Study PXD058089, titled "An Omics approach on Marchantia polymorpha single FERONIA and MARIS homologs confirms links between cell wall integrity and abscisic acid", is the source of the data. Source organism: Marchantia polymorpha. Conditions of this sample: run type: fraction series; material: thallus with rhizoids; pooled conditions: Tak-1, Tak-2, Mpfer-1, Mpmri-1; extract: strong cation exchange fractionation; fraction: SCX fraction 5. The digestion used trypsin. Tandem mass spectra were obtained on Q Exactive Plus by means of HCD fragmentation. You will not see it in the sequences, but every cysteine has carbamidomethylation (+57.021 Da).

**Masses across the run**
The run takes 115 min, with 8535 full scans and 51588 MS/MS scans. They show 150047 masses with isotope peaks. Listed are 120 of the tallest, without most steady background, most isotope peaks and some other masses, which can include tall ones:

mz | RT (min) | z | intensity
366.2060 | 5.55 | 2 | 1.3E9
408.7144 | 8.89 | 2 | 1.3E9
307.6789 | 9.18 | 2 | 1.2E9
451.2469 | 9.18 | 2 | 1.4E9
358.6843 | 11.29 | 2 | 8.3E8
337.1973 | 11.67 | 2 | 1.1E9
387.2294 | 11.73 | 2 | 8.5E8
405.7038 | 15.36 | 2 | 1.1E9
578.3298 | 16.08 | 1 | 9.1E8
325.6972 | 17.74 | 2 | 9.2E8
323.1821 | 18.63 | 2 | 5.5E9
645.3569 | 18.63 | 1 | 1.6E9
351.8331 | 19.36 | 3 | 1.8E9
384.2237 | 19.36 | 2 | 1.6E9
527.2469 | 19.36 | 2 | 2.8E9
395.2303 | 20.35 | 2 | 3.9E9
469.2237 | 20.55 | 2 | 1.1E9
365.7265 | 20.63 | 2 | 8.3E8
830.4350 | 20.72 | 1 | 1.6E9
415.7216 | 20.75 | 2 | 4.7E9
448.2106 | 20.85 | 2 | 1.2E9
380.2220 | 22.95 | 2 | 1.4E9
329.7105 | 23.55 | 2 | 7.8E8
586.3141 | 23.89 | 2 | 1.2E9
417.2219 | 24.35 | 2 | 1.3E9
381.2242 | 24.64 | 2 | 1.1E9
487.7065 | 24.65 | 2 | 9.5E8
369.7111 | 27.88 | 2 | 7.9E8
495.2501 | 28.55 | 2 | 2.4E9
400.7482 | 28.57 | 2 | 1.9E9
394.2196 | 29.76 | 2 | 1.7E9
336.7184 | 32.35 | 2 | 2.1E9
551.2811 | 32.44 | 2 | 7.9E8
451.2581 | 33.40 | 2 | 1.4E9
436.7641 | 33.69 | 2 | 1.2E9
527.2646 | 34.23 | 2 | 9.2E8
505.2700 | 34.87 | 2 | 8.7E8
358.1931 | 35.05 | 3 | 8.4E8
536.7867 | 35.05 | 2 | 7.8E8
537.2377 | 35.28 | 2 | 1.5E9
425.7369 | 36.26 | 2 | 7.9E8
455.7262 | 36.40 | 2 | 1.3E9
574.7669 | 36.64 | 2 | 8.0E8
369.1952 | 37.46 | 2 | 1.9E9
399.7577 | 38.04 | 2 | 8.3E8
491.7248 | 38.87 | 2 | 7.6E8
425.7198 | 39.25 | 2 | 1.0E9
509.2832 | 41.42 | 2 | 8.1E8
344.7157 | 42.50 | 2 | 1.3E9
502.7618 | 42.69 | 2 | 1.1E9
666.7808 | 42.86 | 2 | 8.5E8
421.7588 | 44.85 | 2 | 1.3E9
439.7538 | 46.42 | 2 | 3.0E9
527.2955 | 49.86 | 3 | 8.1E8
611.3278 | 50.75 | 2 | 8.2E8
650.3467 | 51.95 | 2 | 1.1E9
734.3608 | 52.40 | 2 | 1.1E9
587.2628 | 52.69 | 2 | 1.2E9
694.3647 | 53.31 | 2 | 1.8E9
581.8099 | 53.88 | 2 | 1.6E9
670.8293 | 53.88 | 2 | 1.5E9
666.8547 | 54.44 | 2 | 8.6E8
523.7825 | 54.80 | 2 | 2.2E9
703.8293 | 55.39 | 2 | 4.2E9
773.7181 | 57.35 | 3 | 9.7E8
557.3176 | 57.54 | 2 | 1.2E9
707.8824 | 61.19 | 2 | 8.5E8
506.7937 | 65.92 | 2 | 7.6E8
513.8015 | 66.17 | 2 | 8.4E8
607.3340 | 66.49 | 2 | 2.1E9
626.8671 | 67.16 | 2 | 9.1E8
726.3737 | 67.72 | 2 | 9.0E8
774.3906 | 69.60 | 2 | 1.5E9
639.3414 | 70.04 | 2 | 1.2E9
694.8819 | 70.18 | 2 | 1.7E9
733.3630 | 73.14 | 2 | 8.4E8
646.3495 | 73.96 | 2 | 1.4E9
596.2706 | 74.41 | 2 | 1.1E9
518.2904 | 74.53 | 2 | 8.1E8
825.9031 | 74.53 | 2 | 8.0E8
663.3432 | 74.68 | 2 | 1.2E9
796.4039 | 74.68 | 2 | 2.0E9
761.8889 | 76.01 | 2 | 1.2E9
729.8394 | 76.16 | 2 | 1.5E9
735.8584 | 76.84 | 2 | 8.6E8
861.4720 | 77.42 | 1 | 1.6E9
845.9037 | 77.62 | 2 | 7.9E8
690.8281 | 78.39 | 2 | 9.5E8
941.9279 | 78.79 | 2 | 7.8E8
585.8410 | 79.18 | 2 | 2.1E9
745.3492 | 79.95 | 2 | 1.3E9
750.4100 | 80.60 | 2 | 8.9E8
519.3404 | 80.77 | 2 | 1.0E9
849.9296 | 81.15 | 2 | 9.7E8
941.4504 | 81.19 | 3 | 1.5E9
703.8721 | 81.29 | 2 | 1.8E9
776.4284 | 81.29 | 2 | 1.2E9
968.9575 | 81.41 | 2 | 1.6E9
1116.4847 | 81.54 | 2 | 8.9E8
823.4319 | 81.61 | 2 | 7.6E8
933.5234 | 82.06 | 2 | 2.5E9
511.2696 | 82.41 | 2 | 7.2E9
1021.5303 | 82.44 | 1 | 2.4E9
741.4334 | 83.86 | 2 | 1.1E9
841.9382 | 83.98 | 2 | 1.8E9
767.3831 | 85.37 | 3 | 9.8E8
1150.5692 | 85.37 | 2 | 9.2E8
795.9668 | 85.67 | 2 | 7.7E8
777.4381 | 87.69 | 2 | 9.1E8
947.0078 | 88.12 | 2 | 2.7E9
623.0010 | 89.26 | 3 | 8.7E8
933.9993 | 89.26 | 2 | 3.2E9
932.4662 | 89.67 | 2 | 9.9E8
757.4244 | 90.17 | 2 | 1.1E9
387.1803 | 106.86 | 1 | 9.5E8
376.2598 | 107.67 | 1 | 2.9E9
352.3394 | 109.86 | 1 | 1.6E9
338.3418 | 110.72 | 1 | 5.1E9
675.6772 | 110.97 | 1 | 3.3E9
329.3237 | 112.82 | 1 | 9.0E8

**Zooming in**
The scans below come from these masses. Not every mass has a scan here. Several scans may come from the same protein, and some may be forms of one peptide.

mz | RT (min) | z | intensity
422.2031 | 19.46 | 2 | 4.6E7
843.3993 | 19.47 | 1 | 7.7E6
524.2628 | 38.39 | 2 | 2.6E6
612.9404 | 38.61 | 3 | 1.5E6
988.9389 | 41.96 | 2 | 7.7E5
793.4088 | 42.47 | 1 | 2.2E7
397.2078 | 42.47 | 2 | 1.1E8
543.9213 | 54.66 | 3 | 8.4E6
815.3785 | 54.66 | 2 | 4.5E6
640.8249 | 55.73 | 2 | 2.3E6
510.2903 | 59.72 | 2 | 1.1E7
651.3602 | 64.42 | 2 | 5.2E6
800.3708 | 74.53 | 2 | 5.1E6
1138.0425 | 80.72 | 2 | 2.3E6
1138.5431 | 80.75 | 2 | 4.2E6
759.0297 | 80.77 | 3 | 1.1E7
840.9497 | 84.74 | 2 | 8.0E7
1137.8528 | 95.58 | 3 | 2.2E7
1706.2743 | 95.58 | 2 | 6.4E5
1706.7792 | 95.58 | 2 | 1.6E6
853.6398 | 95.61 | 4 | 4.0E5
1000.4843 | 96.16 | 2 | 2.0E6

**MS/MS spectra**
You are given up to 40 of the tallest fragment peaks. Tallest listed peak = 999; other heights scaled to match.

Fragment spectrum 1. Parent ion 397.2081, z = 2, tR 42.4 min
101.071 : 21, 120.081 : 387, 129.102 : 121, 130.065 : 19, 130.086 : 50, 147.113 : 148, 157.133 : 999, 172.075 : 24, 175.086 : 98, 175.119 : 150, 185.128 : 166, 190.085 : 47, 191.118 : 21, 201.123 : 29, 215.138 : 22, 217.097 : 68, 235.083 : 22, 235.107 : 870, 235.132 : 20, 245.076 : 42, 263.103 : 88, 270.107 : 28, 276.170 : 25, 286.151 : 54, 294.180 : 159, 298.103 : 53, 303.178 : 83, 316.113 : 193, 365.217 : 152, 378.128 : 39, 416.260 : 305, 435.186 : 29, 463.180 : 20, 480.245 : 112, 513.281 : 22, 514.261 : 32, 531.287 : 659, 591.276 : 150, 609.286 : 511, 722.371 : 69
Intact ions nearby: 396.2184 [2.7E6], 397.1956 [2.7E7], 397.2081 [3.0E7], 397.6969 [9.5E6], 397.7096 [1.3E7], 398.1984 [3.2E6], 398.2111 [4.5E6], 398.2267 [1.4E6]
Peak identities: 147.113 -> y1 +K | 294.180 -> y2 +F | 365.217 -> y3 +A | 480.245 -> y4 +D | 609.286 -> y5 +E | 722.371 -> y6 +I | 185.128 -> b2 +AI | 129.102 -> y1-H2O | 130.086 -> y1-NH3 | 276.170 -> y2-H2O | 591.276 -> y5-H2O | 157.133 -> a2 | 245.076 -> internal ED | 298.103 -> internal EDA-H2O | 316.113 -> internal EDA | 463.180 -> internal EDAF | 120.081 -> Imm-F
First choice: AIEDAFK [0.99]
Protein: V-type proton ATPase subunit F (AXG93_1842s1070, A0A176WFH7)

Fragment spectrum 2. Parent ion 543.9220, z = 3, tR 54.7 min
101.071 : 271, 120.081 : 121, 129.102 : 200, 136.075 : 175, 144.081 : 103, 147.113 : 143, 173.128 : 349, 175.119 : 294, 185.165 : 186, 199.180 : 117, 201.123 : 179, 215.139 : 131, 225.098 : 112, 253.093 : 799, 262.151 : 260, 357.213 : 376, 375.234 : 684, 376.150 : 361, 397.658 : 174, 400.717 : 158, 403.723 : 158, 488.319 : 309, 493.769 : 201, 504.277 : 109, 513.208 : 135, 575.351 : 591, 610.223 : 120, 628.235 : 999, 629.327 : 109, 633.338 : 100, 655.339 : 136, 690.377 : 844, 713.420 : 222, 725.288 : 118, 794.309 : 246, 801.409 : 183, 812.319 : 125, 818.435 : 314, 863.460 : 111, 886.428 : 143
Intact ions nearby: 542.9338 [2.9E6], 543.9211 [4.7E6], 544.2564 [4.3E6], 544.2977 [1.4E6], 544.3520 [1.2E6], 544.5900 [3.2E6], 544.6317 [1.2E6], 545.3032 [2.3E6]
Peak identities: 175.119 -> y1 +R | 262.151 -> y2 +S | 375.234 -> y3 +L | 488.319 -> y4 +I | 575.351 -> y5 +S | 690.377 -> y6 +D | 818.435 -> y7 +Q | 253.093 -> b2 +DH | 513.208 -> b4 +PY | 628.235 -> b5 +D | 725.288 -> b6 +P | 812.319 -> b7 +S | 801.409 -> y7-NH3 | 400.717 -> y7-H2O 2+ | 610.223 -> b5-H2O | 794.309 -> b7-H2O | 397.658 -> b7-H2O 2+ | 225.098 -> a2 | 173.128 -> internal SI-CO | 201.123 -> internal SI | 376.150 -> internal PYD | 101.071 -> Imm-Q | 136.075 -> Imm-Y
First choice: DHPYDPSQDSILSR [0.99]
Protein: V-type proton ATPase subunit F (AXG93_1842s1070, A0A176WFH7)

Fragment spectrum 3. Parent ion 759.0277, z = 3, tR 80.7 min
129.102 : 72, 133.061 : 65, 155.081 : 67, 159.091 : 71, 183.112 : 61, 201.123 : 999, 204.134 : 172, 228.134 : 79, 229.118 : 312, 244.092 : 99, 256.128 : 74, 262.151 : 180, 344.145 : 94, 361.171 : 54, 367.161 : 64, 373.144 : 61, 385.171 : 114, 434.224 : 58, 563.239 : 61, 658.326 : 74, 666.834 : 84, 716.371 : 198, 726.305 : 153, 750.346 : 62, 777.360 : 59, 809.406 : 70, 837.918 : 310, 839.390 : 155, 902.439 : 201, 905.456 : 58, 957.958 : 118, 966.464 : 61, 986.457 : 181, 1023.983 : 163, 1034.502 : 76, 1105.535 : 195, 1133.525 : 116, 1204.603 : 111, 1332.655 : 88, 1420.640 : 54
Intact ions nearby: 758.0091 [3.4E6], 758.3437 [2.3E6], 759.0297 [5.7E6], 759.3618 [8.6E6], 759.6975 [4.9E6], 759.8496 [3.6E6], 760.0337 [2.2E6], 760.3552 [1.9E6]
Peak identities: 204.134 -> y2 +GK | 434.224 -> y4 +TE | 777.360 -> y7 +DDL | 905.456 -> y8 +K | 1034.502 -> y9 +E | 1105.535 -> y10 +A | 1204.603 -> y11 +V | 1332.655 -> y12 +Q | 666.834 -> y12 2+ | 716.371 -> y13 2+ +V | 809.406 -> y14 2+ +W | 837.918 -> y15 2+ +G | 902.439 -> y16 2+ +E | 966.464 -> y17 2+ +Q | 1023.983 -> y18 2+ +D | 229.118 -> b2 +DL | 344.145 -> b3 +D | 129.102 -> y1-H2O | 658.326 -> y12-NH3 2+ | 957.958 -> y17-NH3 2+ | 201.123 -> a2 | 228.134 -> internal VQ | 244.092 -> internal DQ | 159.091 -> Imm-W
First choice: DLDQEGWVQVAEKDDLTEGK [0.99]
Protein: Rieske-like [2Fe-2S] domain-containing protein (Mp_1g27800, A0AAF6AUZ5)

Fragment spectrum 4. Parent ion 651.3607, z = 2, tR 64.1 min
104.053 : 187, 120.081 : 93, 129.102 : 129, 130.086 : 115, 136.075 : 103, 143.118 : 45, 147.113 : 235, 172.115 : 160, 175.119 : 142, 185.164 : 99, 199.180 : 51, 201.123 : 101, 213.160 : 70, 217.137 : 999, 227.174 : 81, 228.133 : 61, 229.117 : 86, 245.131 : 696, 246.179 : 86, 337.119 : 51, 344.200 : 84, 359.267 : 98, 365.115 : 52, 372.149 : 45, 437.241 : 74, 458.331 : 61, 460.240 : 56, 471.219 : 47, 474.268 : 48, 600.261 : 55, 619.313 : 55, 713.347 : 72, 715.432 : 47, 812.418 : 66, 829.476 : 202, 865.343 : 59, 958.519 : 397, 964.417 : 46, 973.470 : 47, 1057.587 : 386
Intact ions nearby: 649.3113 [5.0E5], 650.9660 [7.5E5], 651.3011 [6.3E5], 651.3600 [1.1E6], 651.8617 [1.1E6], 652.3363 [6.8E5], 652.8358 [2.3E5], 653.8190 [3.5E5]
Peak identities: 147.113 -> y1 +K | 246.179 -> y2 +V | 359.267 -> y3 +L | 458.331 -> y4 +V | 715.432 -> y6 +QE | 829.476 -> y7 +N | 958.519 -> y8 +E | 1057.587 -> y9 +V | 245.131 -> b2 +ML | 344.200 -> b3 +V | 129.102 -> y1-H2O | 130.086 -> y1-NH3 | 217.137 -> a2 | 185.164 -> internal LV-CO | 201.123 -> internal VE-CO | 213.160 -> internal LV | 229.117 -> internal VE | 372.149 -> internal ENQ | 471.219 -> internal VENQ | 104.053 -> Imm-M
First choice: MLVENQEVLVK [0.99]
Protein: Cytochrome P450 (AXG93_4689s1550, A0A176WKJ1)

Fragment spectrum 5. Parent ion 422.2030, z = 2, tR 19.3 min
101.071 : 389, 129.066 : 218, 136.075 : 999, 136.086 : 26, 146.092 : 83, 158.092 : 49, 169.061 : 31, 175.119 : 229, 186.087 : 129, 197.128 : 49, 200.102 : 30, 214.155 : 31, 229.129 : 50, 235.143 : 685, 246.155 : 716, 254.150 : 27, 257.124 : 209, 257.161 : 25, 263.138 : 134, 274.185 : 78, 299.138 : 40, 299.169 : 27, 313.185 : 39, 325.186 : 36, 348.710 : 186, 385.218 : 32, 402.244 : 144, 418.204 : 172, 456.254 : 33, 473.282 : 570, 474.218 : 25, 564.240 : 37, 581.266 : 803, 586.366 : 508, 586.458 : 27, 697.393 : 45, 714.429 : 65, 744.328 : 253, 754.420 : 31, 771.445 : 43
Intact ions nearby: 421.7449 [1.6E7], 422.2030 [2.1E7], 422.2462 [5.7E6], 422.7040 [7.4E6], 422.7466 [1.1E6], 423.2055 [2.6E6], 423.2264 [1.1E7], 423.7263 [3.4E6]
Peak identities: 175.119 -> y1 +R | 246.155 -> y2 +A | 418.204 -> y4 +GD | 581.266 -> y5 +Y | 744.328 -> y6 +Y | 263.138 -> b2 +VY | 158.092 -> y1-NH3 | 229.129 -> y2-NH3 | 564.240 -> y5-NH3 | 235.143 -> a2 | 136.075 -> Imm-Y
First choice: VYYGDAR [0.99]
Protein: UspA domain-containing protein (AXG93_3817s1360, A0A176W1T9)
Likely co-fragmented peptide: AGQLAQVR (2+, m/z 421.74): 129.066 -> b2 | 257.124 -> b3 | 274.185 -> y2 | 402.244 -> y3 | 473.282 -> y4 | 586.366 -> y5 | 771.445 -> y7

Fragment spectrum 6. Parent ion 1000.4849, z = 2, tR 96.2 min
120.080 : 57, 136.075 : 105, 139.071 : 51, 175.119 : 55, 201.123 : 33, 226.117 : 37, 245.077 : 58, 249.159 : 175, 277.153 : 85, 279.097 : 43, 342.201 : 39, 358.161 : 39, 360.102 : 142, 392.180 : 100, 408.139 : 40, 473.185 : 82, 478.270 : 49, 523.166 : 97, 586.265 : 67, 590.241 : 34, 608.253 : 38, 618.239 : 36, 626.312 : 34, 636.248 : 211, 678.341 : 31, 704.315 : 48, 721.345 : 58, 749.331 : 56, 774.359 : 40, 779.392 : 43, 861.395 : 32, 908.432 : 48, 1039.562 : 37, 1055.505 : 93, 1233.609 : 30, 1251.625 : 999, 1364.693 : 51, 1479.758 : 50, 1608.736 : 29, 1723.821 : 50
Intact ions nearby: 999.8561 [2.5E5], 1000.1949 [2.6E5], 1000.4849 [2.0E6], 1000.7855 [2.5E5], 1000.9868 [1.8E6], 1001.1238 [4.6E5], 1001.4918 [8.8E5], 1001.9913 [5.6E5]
Peak identities: 478.270 -> y4 | 678.341 -> y6 +AE | 779.392 -> y7 +T | 908.432 -> y8 +E | 1055.505 -> y9 +F | 1251.625 -> y11 +PV | 626.312 -> y11 2+ | 1364.693 -> y12 +I | 1479.758 -> y13 +D | 1723.821 -> y15 +DE | 277.153 -> b2 +LY | 392.180 -> b3 +D | 636.248 -> b5 +ED | 749.331 -> b6 +I | 1233.609 -> y11-H2O | 618.239 -> b5-H2O | 249.159 -> a2 | 608.253 -> a5 | 245.077 -> internal DE | 279.097 -> internal YD | 358.161 -> internal EDI | 360.102 -> internal DED | 408.139 -> internal YDE | 473.185 -> internal DEDI | 523.166 -> internal YDED | 120.080 -> Imm-F | 136.075 -> Imm-Y
First choice: LYDEDIPVFETAESMLK [0.99]
Protein: Prenylcysteine lyase domain-containing protein (AXG93_1054s1460, A0A176WMJ2)

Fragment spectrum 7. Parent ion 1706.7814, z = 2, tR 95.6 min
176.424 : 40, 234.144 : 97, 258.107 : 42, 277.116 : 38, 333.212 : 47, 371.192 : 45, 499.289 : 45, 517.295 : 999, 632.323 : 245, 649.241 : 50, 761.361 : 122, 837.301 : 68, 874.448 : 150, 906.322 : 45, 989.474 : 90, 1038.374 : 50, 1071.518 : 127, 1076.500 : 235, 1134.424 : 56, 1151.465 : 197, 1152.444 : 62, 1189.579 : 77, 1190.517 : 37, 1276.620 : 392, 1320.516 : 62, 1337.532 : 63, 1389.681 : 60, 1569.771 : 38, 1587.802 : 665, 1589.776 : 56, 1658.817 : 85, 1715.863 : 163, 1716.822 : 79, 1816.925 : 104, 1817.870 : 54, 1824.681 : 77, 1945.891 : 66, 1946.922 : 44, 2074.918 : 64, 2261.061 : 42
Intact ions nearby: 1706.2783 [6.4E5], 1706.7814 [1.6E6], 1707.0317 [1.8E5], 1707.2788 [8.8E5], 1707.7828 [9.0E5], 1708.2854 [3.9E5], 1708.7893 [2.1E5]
Peak identities: 234.144 -> y2 +SK | 333.212 -> y3 +V | 517.295 -> y5 +PS | 632.323 -> y6 +D | 761.361 -> y7 +E | 874.448 -> y8 +L | 989.474 -> y9 +D | 1076.500 -> y10 +S | 1189.579 -> y11 +L | 1276.620 -> y12 +S | 1389.681 -> y13 +I | 1587.802 -> y15 +PT | 1658.817 -> y16 +A | 1715.863 -> y17 +G | 1816.925 -> y18 +T | 2261.061 -> y21 +WEE | 277.116 -> b2 +FE | 649.241 -> b5 +QED | 837.301 -> b7 +GM | 1038.374 -> b9 +SN | 1151.465 -> b10 +L | 1337.532 -> b11 +W | 499.289 -> y5-H2O | 1569.771 -> y15-H2O | 906.322 -> b8-H2O | 1134.424 -> b10-NH3 | 1320.516 -> b11-NH3 | 258.107 -> internal EQ | 371.192 -> internal PSVS
First choice: FEQEDGMSNLWEETGAPTISLSDLEDPSVSK isolated at M+1 [0.99]
Protein: UspA domain-containing protein (AXG93_3817s1360, A0A176W1T9)

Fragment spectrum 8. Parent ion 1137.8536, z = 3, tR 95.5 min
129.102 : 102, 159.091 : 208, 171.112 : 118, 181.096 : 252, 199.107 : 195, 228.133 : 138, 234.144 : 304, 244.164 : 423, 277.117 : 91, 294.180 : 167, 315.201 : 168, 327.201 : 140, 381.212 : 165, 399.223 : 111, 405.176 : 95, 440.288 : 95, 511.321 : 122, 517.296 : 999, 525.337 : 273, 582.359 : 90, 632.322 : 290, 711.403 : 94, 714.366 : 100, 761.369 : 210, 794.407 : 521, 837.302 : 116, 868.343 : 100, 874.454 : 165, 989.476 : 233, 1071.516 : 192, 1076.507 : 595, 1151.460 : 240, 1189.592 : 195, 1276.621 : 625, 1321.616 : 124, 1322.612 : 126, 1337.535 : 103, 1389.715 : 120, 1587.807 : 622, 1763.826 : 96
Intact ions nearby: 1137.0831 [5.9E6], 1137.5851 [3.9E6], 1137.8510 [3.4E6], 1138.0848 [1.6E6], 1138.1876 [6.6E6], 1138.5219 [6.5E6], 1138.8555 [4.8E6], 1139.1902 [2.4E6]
Peak identities: 234.144 -> y2 +SK | 517.296 -> y5 +PSV | 632.322 -> y6 +D | 761.369 -> y7 +E | 874.454 -> y8 +L | 989.476 -> y9 +D | 1076.507 -> y10 +S | 1189.592 -> y11 +L | 1276.621 -> y12 +S | 1389.715 -> y13 +I | 1587.807 -> y15 +PT | 794.407 -> y15 2+ | 277.117 -> b2 +FE | 405.176 -> b3 +Q | 837.302 -> b7 | 1151.460 -> b10 +SNL | 1337.535 -> b11 +W | 129.102 -> y1-H2O | 315.201 -> y3-H2O | 171.112 -> internal PT-CO | 181.096 -> internal PT-H2O | 199.107 -> internal PT | 228.133 -> internal NL | 399.223 -> internal PTIS | 159.091 -> Imm-W
First choice: FEQEDGMSNLWEETGAPTISLSDLEDPSVSK [0.99]
Protein: UspA domain-containing protein (AXG93_3817s1360, A0A176W1T9)

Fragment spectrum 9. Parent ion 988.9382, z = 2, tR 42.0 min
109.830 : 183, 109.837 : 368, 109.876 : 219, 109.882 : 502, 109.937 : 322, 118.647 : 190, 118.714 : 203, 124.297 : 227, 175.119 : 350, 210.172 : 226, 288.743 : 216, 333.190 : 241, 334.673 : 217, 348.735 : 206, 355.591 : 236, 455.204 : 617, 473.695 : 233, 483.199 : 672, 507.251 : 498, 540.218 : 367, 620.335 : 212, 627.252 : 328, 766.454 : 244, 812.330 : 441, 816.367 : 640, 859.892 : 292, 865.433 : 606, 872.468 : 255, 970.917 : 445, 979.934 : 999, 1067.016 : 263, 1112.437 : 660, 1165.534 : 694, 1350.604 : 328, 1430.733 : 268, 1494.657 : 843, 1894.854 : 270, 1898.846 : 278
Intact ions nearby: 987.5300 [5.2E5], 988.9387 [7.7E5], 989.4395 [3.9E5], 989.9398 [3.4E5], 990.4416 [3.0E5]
Peak identities: 175.119 -> y1 +R | 333.190 -> y3 +GT | 507.251 -> y5 +SS | 620.335 -> y6 +L | 865.433 -> y9 +SGT | 1165.534 -> y12 +GQD | 1350.604 -> y14 +GQ | 1494.657 -> y16 +GS | 816.367 -> y17 2+ +H | 859.892 -> y18 2+ +S | 483.199 -> b4 | 540.218 -> b5 +G | 627.252 -> b6 +S | 812.330 -> b8 +GQ | 1112.437 -> b11 +GQD | 455.204 -> a4 | 979.934 -> parent-H2O 2+
First choice: [-17.0265]-QFSHGSGQGQDSGTLSSGTR [0.99]
Protein: Ethanolamine-phosphate cytidylyltransferase (AXG93_1275s1380, A0A176VM89)

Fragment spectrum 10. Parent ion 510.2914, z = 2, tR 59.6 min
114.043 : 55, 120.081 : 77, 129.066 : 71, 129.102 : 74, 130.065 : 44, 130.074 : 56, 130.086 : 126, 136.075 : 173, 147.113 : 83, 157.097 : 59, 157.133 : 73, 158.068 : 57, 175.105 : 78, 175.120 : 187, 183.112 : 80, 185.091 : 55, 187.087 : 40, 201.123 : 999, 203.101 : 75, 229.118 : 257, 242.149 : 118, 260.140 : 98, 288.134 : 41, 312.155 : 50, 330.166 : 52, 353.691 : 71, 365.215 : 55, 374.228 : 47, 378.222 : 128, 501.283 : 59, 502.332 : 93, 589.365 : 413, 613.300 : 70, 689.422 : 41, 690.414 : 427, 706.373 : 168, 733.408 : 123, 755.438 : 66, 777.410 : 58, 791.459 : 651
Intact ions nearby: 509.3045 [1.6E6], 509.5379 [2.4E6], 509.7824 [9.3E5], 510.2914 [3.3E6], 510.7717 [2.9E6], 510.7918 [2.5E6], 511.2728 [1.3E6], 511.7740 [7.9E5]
Peak identities: 175.120 -> y1 +R | 502.332 -> y4 +TII | 589.365 -> y5 +S | 690.414 -> y6 +T | 791.459 -> y7 +T | 229.118 -> b2 +DL | 330.166 -> b3 +T | 312.155 -> b3-H2O | 201.123 -> a2 | 501.283 -> parent-H2O 2+ | 185.091 -> internal TT-H2O | 203.101 -> internal TT
First choice: DLTTSTIIR [0.99]
Protein: Ethanolamine-phosphate cytidylyltransferase (AXG93_1275s1380, A0A176VM89)

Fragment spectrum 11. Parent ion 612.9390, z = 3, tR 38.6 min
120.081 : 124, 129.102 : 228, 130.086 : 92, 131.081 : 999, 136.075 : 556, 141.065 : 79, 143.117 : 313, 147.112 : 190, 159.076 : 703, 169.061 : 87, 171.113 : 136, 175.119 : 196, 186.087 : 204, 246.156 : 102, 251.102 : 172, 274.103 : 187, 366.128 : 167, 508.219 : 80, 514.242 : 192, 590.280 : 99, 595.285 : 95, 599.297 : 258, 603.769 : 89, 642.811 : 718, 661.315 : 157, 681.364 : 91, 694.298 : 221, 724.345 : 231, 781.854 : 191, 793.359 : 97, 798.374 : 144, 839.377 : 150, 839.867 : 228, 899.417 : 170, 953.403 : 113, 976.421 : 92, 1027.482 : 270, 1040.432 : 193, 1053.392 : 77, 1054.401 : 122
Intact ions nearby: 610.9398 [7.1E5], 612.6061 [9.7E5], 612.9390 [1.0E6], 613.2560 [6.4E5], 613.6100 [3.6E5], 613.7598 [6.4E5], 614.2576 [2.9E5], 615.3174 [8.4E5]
Peak identities: no ion series assigned
First choice: no confident match

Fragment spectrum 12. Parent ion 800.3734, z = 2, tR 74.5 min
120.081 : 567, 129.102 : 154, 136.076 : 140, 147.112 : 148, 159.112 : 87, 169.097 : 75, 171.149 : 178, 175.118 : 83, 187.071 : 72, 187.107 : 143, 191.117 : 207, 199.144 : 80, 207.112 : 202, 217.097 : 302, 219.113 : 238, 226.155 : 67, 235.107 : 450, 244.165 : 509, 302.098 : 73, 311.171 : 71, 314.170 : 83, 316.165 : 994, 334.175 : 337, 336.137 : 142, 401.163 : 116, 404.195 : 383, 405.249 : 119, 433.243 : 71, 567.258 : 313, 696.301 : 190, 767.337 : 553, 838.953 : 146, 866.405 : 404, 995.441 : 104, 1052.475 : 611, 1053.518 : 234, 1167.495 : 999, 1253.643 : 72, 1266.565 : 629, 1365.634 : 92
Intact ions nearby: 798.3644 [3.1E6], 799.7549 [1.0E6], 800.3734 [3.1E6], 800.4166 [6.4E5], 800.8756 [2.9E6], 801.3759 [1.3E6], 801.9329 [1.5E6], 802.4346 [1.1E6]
Peak identities: 147.112 -> y1 +K | 244.165 -> y2 +P | 404.195 -> y3 +C | 567.258 -> y4 +Y | 696.301 -> y5 +E | 767.337 -> y6 +A | 866.405 -> y7 +V | 995.441 -> y8 +E | 1052.475 -> y9 +G | 1167.495 -> y10 +D | 1266.565 -> y11 +V | 1365.634 -> y12 +V | 235.107 -> b2 +FS | 334.175 -> b3 +V | 433.243 -> b4 +V | 129.102 -> y1-H2O | 226.155 -> y2-H2O | 217.097 -> b2-H2O | 316.165 -> b3-H2O | 207.112 -> a2 | 405.249 -> a4 | 159.112 -> internal SV-CO | 169.097 -> internal SV-H2O | 171.149 -> internal VV-CO | 187.071 -> internal GE | 187.107 -> internal SV | 199.144 -> internal VV | 302.098 -> internal DGE | 314.170 -> internal VVD | 401.163 -> internal VDGE | 120.081 -> Imm-F | 136.076 -> Imm-Y
First choice: FSVVDGEVAEYCPK [0.99]
Protein: Rieske-like [2Fe-2S] domain-containing protein (Mp_1g27800, A0AAF6AUZ5)

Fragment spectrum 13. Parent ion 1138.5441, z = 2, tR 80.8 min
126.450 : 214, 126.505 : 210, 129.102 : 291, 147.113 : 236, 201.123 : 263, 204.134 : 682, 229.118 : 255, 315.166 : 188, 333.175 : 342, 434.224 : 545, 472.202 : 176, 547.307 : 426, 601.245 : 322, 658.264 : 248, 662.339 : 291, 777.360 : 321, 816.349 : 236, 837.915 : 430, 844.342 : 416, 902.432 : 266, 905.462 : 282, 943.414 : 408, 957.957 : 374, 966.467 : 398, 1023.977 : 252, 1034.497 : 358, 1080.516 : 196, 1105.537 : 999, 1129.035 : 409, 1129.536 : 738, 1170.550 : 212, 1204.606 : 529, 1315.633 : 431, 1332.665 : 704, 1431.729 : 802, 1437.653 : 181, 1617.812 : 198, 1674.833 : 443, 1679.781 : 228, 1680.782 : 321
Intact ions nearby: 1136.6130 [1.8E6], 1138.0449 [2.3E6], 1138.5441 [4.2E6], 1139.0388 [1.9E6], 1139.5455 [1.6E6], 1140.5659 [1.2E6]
Peak identities: 147.113 -> y1 +K | 204.134 -> y2 +G | 333.175 -> y3 +E | 434.224 -> y4 +T | 547.307 -> y5 +L | 662.339 -> y6 +D | 777.360 -> y7 +D | 905.462 -> y8 +K | 1034.497 -> y9 +E | 1105.537 -> y10 +A | 1204.606 -> y11 +V | 1332.665 -> y12 +Q | 1431.729 -> y13 +V | 1617.812 -> y14 +W | 1674.833 -> y15 +G | 837.915 -> y15 2+ | 902.432 -> y16 2+ +E | 966.467 -> y17 2+ +Q | 1023.977 -> y18 2+ +D | 1080.516 -> y19 2+ +L | 229.118 -> b2 +DL | 472.202 -> b4 +DQ | 601.245 -> b5 +E | 658.264 -> b6 +G | 844.342 -> b7 +W | 943.414 -> b8 +V | 1170.550 -> b10 +QV | 129.102 -> y1-H2O | 315.166 -> y3-H2O | 1315.633 -> y12-NH3 | 957.957 -> y17-NH3 2+ | 201.123 -> a2 | 816.349 -> a7 | 1129.035 -> parent-H2O 2+ | 1129.536 -> parent-NH3 2+
First choice: DLDQEGWVQVAEKDDLTEGK isolated at M+1 [0.99]
Protein: Rieske-like [2Fe-2S] domain-containing protein (Mp_1g27800, A0AAF6AUZ5)

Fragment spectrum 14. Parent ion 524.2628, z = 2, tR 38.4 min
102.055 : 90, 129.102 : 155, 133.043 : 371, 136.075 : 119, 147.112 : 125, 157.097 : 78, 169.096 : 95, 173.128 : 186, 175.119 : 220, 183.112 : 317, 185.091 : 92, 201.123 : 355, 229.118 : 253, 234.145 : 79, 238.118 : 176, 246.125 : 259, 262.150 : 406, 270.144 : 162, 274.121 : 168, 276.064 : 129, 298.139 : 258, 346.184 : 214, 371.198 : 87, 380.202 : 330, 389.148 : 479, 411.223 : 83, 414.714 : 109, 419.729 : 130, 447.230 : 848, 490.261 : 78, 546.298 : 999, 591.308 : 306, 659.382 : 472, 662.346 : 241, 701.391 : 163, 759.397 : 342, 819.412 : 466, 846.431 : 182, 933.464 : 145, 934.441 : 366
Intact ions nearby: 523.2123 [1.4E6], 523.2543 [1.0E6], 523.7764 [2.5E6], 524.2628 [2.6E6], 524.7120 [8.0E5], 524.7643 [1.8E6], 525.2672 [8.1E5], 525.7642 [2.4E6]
Peak identities: 175.119 -> y1 +R | 346.184 -> y3 +GN | 447.230 -> y4 +T | 546.298 -> y5 +V | 659.382 -> y6 +L | 819.412 -> y7 +C | 934.441 -> y8 +D | 229.118 -> b2 +LD | 389.148 -> b3 +C | 201.123 -> a2 | 246.125 -> internal CL-CO | 274.121 -> internal CL | 276.064 -> internal DC | 133.043 -> Imm-C(cam)
First choice: LDCLVTGNR [0.90]
Protein: UspA domain-containing protein (AXG93_3817s1360, A0A176W1T9)

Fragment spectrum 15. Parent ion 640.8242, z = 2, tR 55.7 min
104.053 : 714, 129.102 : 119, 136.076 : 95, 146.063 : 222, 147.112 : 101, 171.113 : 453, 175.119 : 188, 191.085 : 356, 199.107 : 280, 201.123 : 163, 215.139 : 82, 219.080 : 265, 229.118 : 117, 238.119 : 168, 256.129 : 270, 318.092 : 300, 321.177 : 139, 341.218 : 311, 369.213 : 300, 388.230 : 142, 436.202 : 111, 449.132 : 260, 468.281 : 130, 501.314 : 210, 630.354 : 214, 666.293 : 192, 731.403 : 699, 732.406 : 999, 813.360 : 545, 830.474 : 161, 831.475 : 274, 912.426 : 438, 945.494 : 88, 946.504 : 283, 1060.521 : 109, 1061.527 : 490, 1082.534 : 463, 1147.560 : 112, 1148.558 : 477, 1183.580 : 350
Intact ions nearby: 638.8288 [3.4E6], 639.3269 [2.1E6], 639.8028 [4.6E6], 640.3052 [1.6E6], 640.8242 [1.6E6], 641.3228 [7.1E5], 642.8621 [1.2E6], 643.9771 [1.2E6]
Peak identities: 147.112 -> y1 +K | 321.177 -> y3 +SS | 436.202 -> y4 +D | 666.293 -> y6 +TE | 813.360 -> y7 +F | 912.426 -> y8 +V | 1082.534 -> y10 +GL | 1183.580 -> y11 +T | 199.107 -> b2 +PT | 256.129 -> b3 +G | 369.213 -> b4 +L | 468.281 -> b5 +V | 129.102 -> y1-H2O | 238.119 -> b3-H2O | 171.113 -> a2 | 341.218 -> a4
First choice: PTGLVFTEDSSK [0.99]
Protein: Uncharacterized protein (AXG93_2193s1030, A0A176VTT4)

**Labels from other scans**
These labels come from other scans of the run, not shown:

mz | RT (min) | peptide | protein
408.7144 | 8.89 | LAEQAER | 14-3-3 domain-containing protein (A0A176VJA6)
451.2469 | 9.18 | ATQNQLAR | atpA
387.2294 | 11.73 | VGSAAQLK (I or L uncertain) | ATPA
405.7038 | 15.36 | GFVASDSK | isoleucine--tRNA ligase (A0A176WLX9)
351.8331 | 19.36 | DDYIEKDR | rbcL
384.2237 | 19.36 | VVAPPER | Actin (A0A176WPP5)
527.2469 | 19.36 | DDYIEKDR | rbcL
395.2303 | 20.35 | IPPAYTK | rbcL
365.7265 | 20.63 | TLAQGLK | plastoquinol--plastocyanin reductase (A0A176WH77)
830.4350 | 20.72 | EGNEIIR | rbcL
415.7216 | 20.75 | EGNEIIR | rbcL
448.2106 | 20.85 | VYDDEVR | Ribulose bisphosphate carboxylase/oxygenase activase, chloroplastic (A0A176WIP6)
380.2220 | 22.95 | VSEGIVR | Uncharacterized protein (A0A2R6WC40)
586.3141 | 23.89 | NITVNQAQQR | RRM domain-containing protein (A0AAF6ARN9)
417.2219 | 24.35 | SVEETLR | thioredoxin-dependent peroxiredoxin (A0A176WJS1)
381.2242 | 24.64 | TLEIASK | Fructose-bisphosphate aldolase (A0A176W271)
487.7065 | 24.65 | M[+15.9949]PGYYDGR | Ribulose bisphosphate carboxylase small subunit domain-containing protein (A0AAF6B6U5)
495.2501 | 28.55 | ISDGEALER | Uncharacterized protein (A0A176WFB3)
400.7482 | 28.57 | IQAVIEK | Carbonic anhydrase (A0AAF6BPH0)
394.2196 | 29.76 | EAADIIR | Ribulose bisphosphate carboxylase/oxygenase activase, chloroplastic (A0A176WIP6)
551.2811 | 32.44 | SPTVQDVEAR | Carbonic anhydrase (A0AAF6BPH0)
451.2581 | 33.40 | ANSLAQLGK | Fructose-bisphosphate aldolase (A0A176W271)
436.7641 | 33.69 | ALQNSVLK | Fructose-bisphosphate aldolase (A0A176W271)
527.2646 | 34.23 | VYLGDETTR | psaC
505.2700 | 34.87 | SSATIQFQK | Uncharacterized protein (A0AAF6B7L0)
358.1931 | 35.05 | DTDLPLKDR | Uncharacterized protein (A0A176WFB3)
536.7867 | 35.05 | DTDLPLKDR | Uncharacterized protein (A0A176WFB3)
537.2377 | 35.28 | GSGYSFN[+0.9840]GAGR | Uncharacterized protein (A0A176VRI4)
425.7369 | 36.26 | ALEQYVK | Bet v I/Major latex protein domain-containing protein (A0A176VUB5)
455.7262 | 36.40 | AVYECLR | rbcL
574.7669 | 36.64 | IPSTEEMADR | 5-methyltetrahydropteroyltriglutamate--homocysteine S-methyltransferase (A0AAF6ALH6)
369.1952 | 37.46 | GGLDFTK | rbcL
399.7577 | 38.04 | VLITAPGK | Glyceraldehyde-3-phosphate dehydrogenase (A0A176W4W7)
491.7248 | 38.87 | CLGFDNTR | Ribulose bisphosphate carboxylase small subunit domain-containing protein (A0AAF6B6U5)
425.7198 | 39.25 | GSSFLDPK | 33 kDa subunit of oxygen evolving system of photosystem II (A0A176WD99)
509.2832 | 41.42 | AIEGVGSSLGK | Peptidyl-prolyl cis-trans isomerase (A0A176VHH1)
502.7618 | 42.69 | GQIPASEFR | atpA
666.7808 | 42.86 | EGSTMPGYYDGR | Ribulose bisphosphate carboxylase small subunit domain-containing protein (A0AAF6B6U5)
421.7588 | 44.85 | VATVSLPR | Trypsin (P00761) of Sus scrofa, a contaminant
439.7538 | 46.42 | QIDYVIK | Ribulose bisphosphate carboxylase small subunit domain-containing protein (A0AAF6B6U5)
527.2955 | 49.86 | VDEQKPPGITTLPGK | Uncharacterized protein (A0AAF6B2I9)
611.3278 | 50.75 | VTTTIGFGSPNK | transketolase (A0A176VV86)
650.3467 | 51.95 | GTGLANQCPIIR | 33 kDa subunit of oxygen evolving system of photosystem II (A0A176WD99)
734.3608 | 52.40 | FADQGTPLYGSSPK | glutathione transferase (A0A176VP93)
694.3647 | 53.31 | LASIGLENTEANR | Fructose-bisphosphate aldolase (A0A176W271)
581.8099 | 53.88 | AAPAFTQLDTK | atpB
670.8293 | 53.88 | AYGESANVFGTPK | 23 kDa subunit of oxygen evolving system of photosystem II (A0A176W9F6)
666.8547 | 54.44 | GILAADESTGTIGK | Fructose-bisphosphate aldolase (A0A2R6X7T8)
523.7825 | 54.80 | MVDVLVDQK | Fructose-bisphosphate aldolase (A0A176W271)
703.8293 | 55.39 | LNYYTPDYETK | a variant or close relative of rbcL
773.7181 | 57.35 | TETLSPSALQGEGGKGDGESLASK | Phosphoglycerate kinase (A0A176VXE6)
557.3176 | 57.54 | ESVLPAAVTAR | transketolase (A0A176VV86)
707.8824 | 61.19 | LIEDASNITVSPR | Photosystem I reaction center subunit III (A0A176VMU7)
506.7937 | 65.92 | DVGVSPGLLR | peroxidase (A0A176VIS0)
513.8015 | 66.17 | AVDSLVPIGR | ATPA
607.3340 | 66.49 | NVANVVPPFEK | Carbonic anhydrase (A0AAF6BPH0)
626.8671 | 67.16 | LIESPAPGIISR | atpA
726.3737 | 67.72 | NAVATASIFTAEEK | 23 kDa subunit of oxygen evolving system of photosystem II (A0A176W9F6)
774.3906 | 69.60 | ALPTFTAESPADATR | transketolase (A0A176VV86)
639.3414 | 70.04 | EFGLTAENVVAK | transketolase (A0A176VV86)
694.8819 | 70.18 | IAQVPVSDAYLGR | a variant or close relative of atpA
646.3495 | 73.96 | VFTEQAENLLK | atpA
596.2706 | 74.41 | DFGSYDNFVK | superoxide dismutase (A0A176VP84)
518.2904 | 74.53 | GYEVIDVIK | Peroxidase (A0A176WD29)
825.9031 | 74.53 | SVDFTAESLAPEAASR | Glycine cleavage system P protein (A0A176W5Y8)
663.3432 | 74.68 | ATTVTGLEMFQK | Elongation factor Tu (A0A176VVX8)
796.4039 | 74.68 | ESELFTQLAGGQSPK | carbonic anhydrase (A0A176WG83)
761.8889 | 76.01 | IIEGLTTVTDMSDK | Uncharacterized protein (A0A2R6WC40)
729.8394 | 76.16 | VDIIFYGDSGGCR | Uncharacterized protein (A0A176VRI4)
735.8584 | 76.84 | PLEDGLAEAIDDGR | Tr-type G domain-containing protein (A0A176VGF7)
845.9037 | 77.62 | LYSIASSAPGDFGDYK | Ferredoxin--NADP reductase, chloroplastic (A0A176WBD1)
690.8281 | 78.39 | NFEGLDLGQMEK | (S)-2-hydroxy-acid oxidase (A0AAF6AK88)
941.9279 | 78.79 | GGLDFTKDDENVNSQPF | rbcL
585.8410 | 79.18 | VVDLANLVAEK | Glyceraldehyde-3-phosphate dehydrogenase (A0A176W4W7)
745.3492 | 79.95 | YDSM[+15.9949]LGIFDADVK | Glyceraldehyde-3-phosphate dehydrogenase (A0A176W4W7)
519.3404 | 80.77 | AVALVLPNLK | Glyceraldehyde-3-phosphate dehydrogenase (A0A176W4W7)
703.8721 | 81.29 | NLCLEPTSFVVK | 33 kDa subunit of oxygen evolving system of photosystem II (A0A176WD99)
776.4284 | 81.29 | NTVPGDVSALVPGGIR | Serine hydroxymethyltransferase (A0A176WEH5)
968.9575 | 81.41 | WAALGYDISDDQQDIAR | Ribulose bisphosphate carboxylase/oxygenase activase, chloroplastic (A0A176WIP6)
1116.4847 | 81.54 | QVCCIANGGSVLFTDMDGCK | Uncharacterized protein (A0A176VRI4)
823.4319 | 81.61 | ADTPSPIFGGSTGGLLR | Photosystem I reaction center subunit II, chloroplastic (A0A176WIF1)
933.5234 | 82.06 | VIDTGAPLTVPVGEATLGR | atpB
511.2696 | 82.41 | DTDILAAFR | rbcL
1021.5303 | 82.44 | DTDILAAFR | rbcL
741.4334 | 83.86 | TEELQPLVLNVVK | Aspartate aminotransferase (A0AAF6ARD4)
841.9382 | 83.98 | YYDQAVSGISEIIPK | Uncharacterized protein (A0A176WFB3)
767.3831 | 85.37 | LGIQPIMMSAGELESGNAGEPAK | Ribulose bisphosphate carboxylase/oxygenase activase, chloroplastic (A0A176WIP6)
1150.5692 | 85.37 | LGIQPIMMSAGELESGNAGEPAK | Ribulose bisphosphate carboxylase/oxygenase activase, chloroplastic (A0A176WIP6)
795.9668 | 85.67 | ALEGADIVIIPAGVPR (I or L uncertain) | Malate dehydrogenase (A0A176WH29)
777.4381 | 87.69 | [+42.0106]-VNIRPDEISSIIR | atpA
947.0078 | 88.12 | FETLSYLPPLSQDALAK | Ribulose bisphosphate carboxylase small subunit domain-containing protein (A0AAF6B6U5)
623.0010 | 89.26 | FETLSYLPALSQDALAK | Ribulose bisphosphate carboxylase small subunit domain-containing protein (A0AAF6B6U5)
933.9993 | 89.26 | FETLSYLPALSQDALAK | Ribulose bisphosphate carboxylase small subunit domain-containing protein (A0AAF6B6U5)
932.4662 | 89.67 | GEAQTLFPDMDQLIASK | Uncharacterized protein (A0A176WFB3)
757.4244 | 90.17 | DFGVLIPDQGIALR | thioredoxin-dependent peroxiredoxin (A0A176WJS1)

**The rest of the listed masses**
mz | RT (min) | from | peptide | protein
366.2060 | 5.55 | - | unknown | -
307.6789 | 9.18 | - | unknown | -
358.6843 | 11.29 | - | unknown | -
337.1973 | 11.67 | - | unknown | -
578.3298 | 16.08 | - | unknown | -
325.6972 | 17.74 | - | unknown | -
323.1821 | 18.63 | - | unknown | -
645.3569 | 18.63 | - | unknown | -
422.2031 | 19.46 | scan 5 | VYYGDAR | UspA domain-containing protein (A0A176W1T9)
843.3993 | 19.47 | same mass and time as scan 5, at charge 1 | VYYGDAR | UspA domain-containing protein (A0A176W1T9)
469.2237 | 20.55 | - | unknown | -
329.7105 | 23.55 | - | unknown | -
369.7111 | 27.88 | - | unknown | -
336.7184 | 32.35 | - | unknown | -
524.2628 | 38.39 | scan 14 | LDCLVTGNR | UspA domain-containing protein (A0A176W1T9)
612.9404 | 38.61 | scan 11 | unknown | -
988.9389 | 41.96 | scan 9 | [-17.0265]-QFSHGSGQGQDSGTLSSGTR | Ethanolamine-phosphate cytidylyltransferase (A0A176VM89)
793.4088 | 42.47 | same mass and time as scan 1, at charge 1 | AIEDAFK | V-type proton ATPase subunit F (A0A176WFH7)
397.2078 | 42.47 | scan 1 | AIEDAFK | V-type proton ATPase subunit F (A0A176WFH7)
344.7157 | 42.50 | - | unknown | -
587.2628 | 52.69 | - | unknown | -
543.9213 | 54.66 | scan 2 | DHPYDPSQDSILSR | V-type proton ATPase subunit F (A0A176WFH7)
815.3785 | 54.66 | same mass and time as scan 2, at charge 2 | DHPYDPSQDSILSR | V-type proton ATPase subunit F (A0A176WFH7)
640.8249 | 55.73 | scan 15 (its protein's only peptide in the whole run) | PTGLVFTEDSSK | Uncharacterized protein (A0A176VTT4) (rests on one peptide)
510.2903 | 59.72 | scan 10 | DLTTSTIIR | Ethanolamine-phosphate cytidylyltransferase (A0A176VM89)
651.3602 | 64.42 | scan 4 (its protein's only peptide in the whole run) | MLVENQEVLVK | Cytochrome P450 (A0A176WKJ1) (rests on one peptide)
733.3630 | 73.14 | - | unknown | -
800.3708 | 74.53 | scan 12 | FSVVDGEVAEYCPK | Rieske-like [2Fe-2S] domain-containing protein (A0AAF6AUZ5)
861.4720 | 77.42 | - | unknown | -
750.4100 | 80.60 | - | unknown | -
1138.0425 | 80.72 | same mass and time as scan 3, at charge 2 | DLDQEGWVQVAEKDDLTEGK | Rieske-like [2Fe-2S] domain-containing protein (A0AAF6AUZ5)
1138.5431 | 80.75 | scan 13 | DLDQEGWVQVAEKDDLTEGK isolated at M+1 | Rieske-like [2Fe-2S] domain-containing protein (A0AAF6AUZ5)
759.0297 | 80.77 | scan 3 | DLDQEGWVQVAEKDDLTEGK | Rieske-like [2Fe-2S] domain-containing protein (A0AAF6AUZ5)
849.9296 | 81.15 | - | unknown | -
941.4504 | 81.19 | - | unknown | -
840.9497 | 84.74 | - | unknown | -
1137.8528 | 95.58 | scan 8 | FEQEDGMSNLWEETGAPTISLSDLEDPSVSK | UspA domain-containing protein (A0A176W1T9)
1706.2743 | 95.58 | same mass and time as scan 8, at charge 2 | FEQEDGMSNLWEETGAPTISLSDLEDPSVSK | UspA domain-containing protein (A0A176W1T9)
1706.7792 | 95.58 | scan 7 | FEQEDGMSNLWEETGAPTISLSDLEDPSVSK isolated at M+1 | UspA domain-containing protein (A0A176W1T9)
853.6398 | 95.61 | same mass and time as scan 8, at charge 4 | FEQEDGMSNLWEETGAPTISLSDLEDPSVSK | UspA domain-containing protein (A0A176W1T9)
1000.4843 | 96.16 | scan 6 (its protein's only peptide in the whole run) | LYDEDIPVFETAESMLK | Prenylcysteine lyase domain-containing protein (A0A176WMJ2) (rests on one peptide)
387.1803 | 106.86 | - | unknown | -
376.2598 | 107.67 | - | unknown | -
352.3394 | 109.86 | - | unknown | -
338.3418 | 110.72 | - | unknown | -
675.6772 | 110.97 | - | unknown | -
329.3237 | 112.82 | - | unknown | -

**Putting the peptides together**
- Scans 1 and 2: 2 peptides of V-type proton ATPase subunit F (AXG93_1842s1070, A0A176WFH7). These scans cover residues 53-59 and 101-114 of its 128 residues.
- Scans 3, 12 and 13: 2 peptides of Rieske-like [2Fe-2S] domain-containing protein (Mp_1g27800, A0AAF6AUZ5). These scans cover residues 143-162 and 221-234 of its 275 residues.
- Scans 5, 7, 8 and 14: 3 peptides of UspA domain-containing protein (AXG93_3817s1360, A0A176W1T9). These scans cover residues 192-222, 252-258 and 270-278 of its 313 residues.
- Scans 9 and 10: 2 peptides of Ethanolamine-phosphate cytidylyltransferase (AXG93_1275s1380, A0A176VM89). These scans cover residues 337-356 and 506-514 of its 547 residues.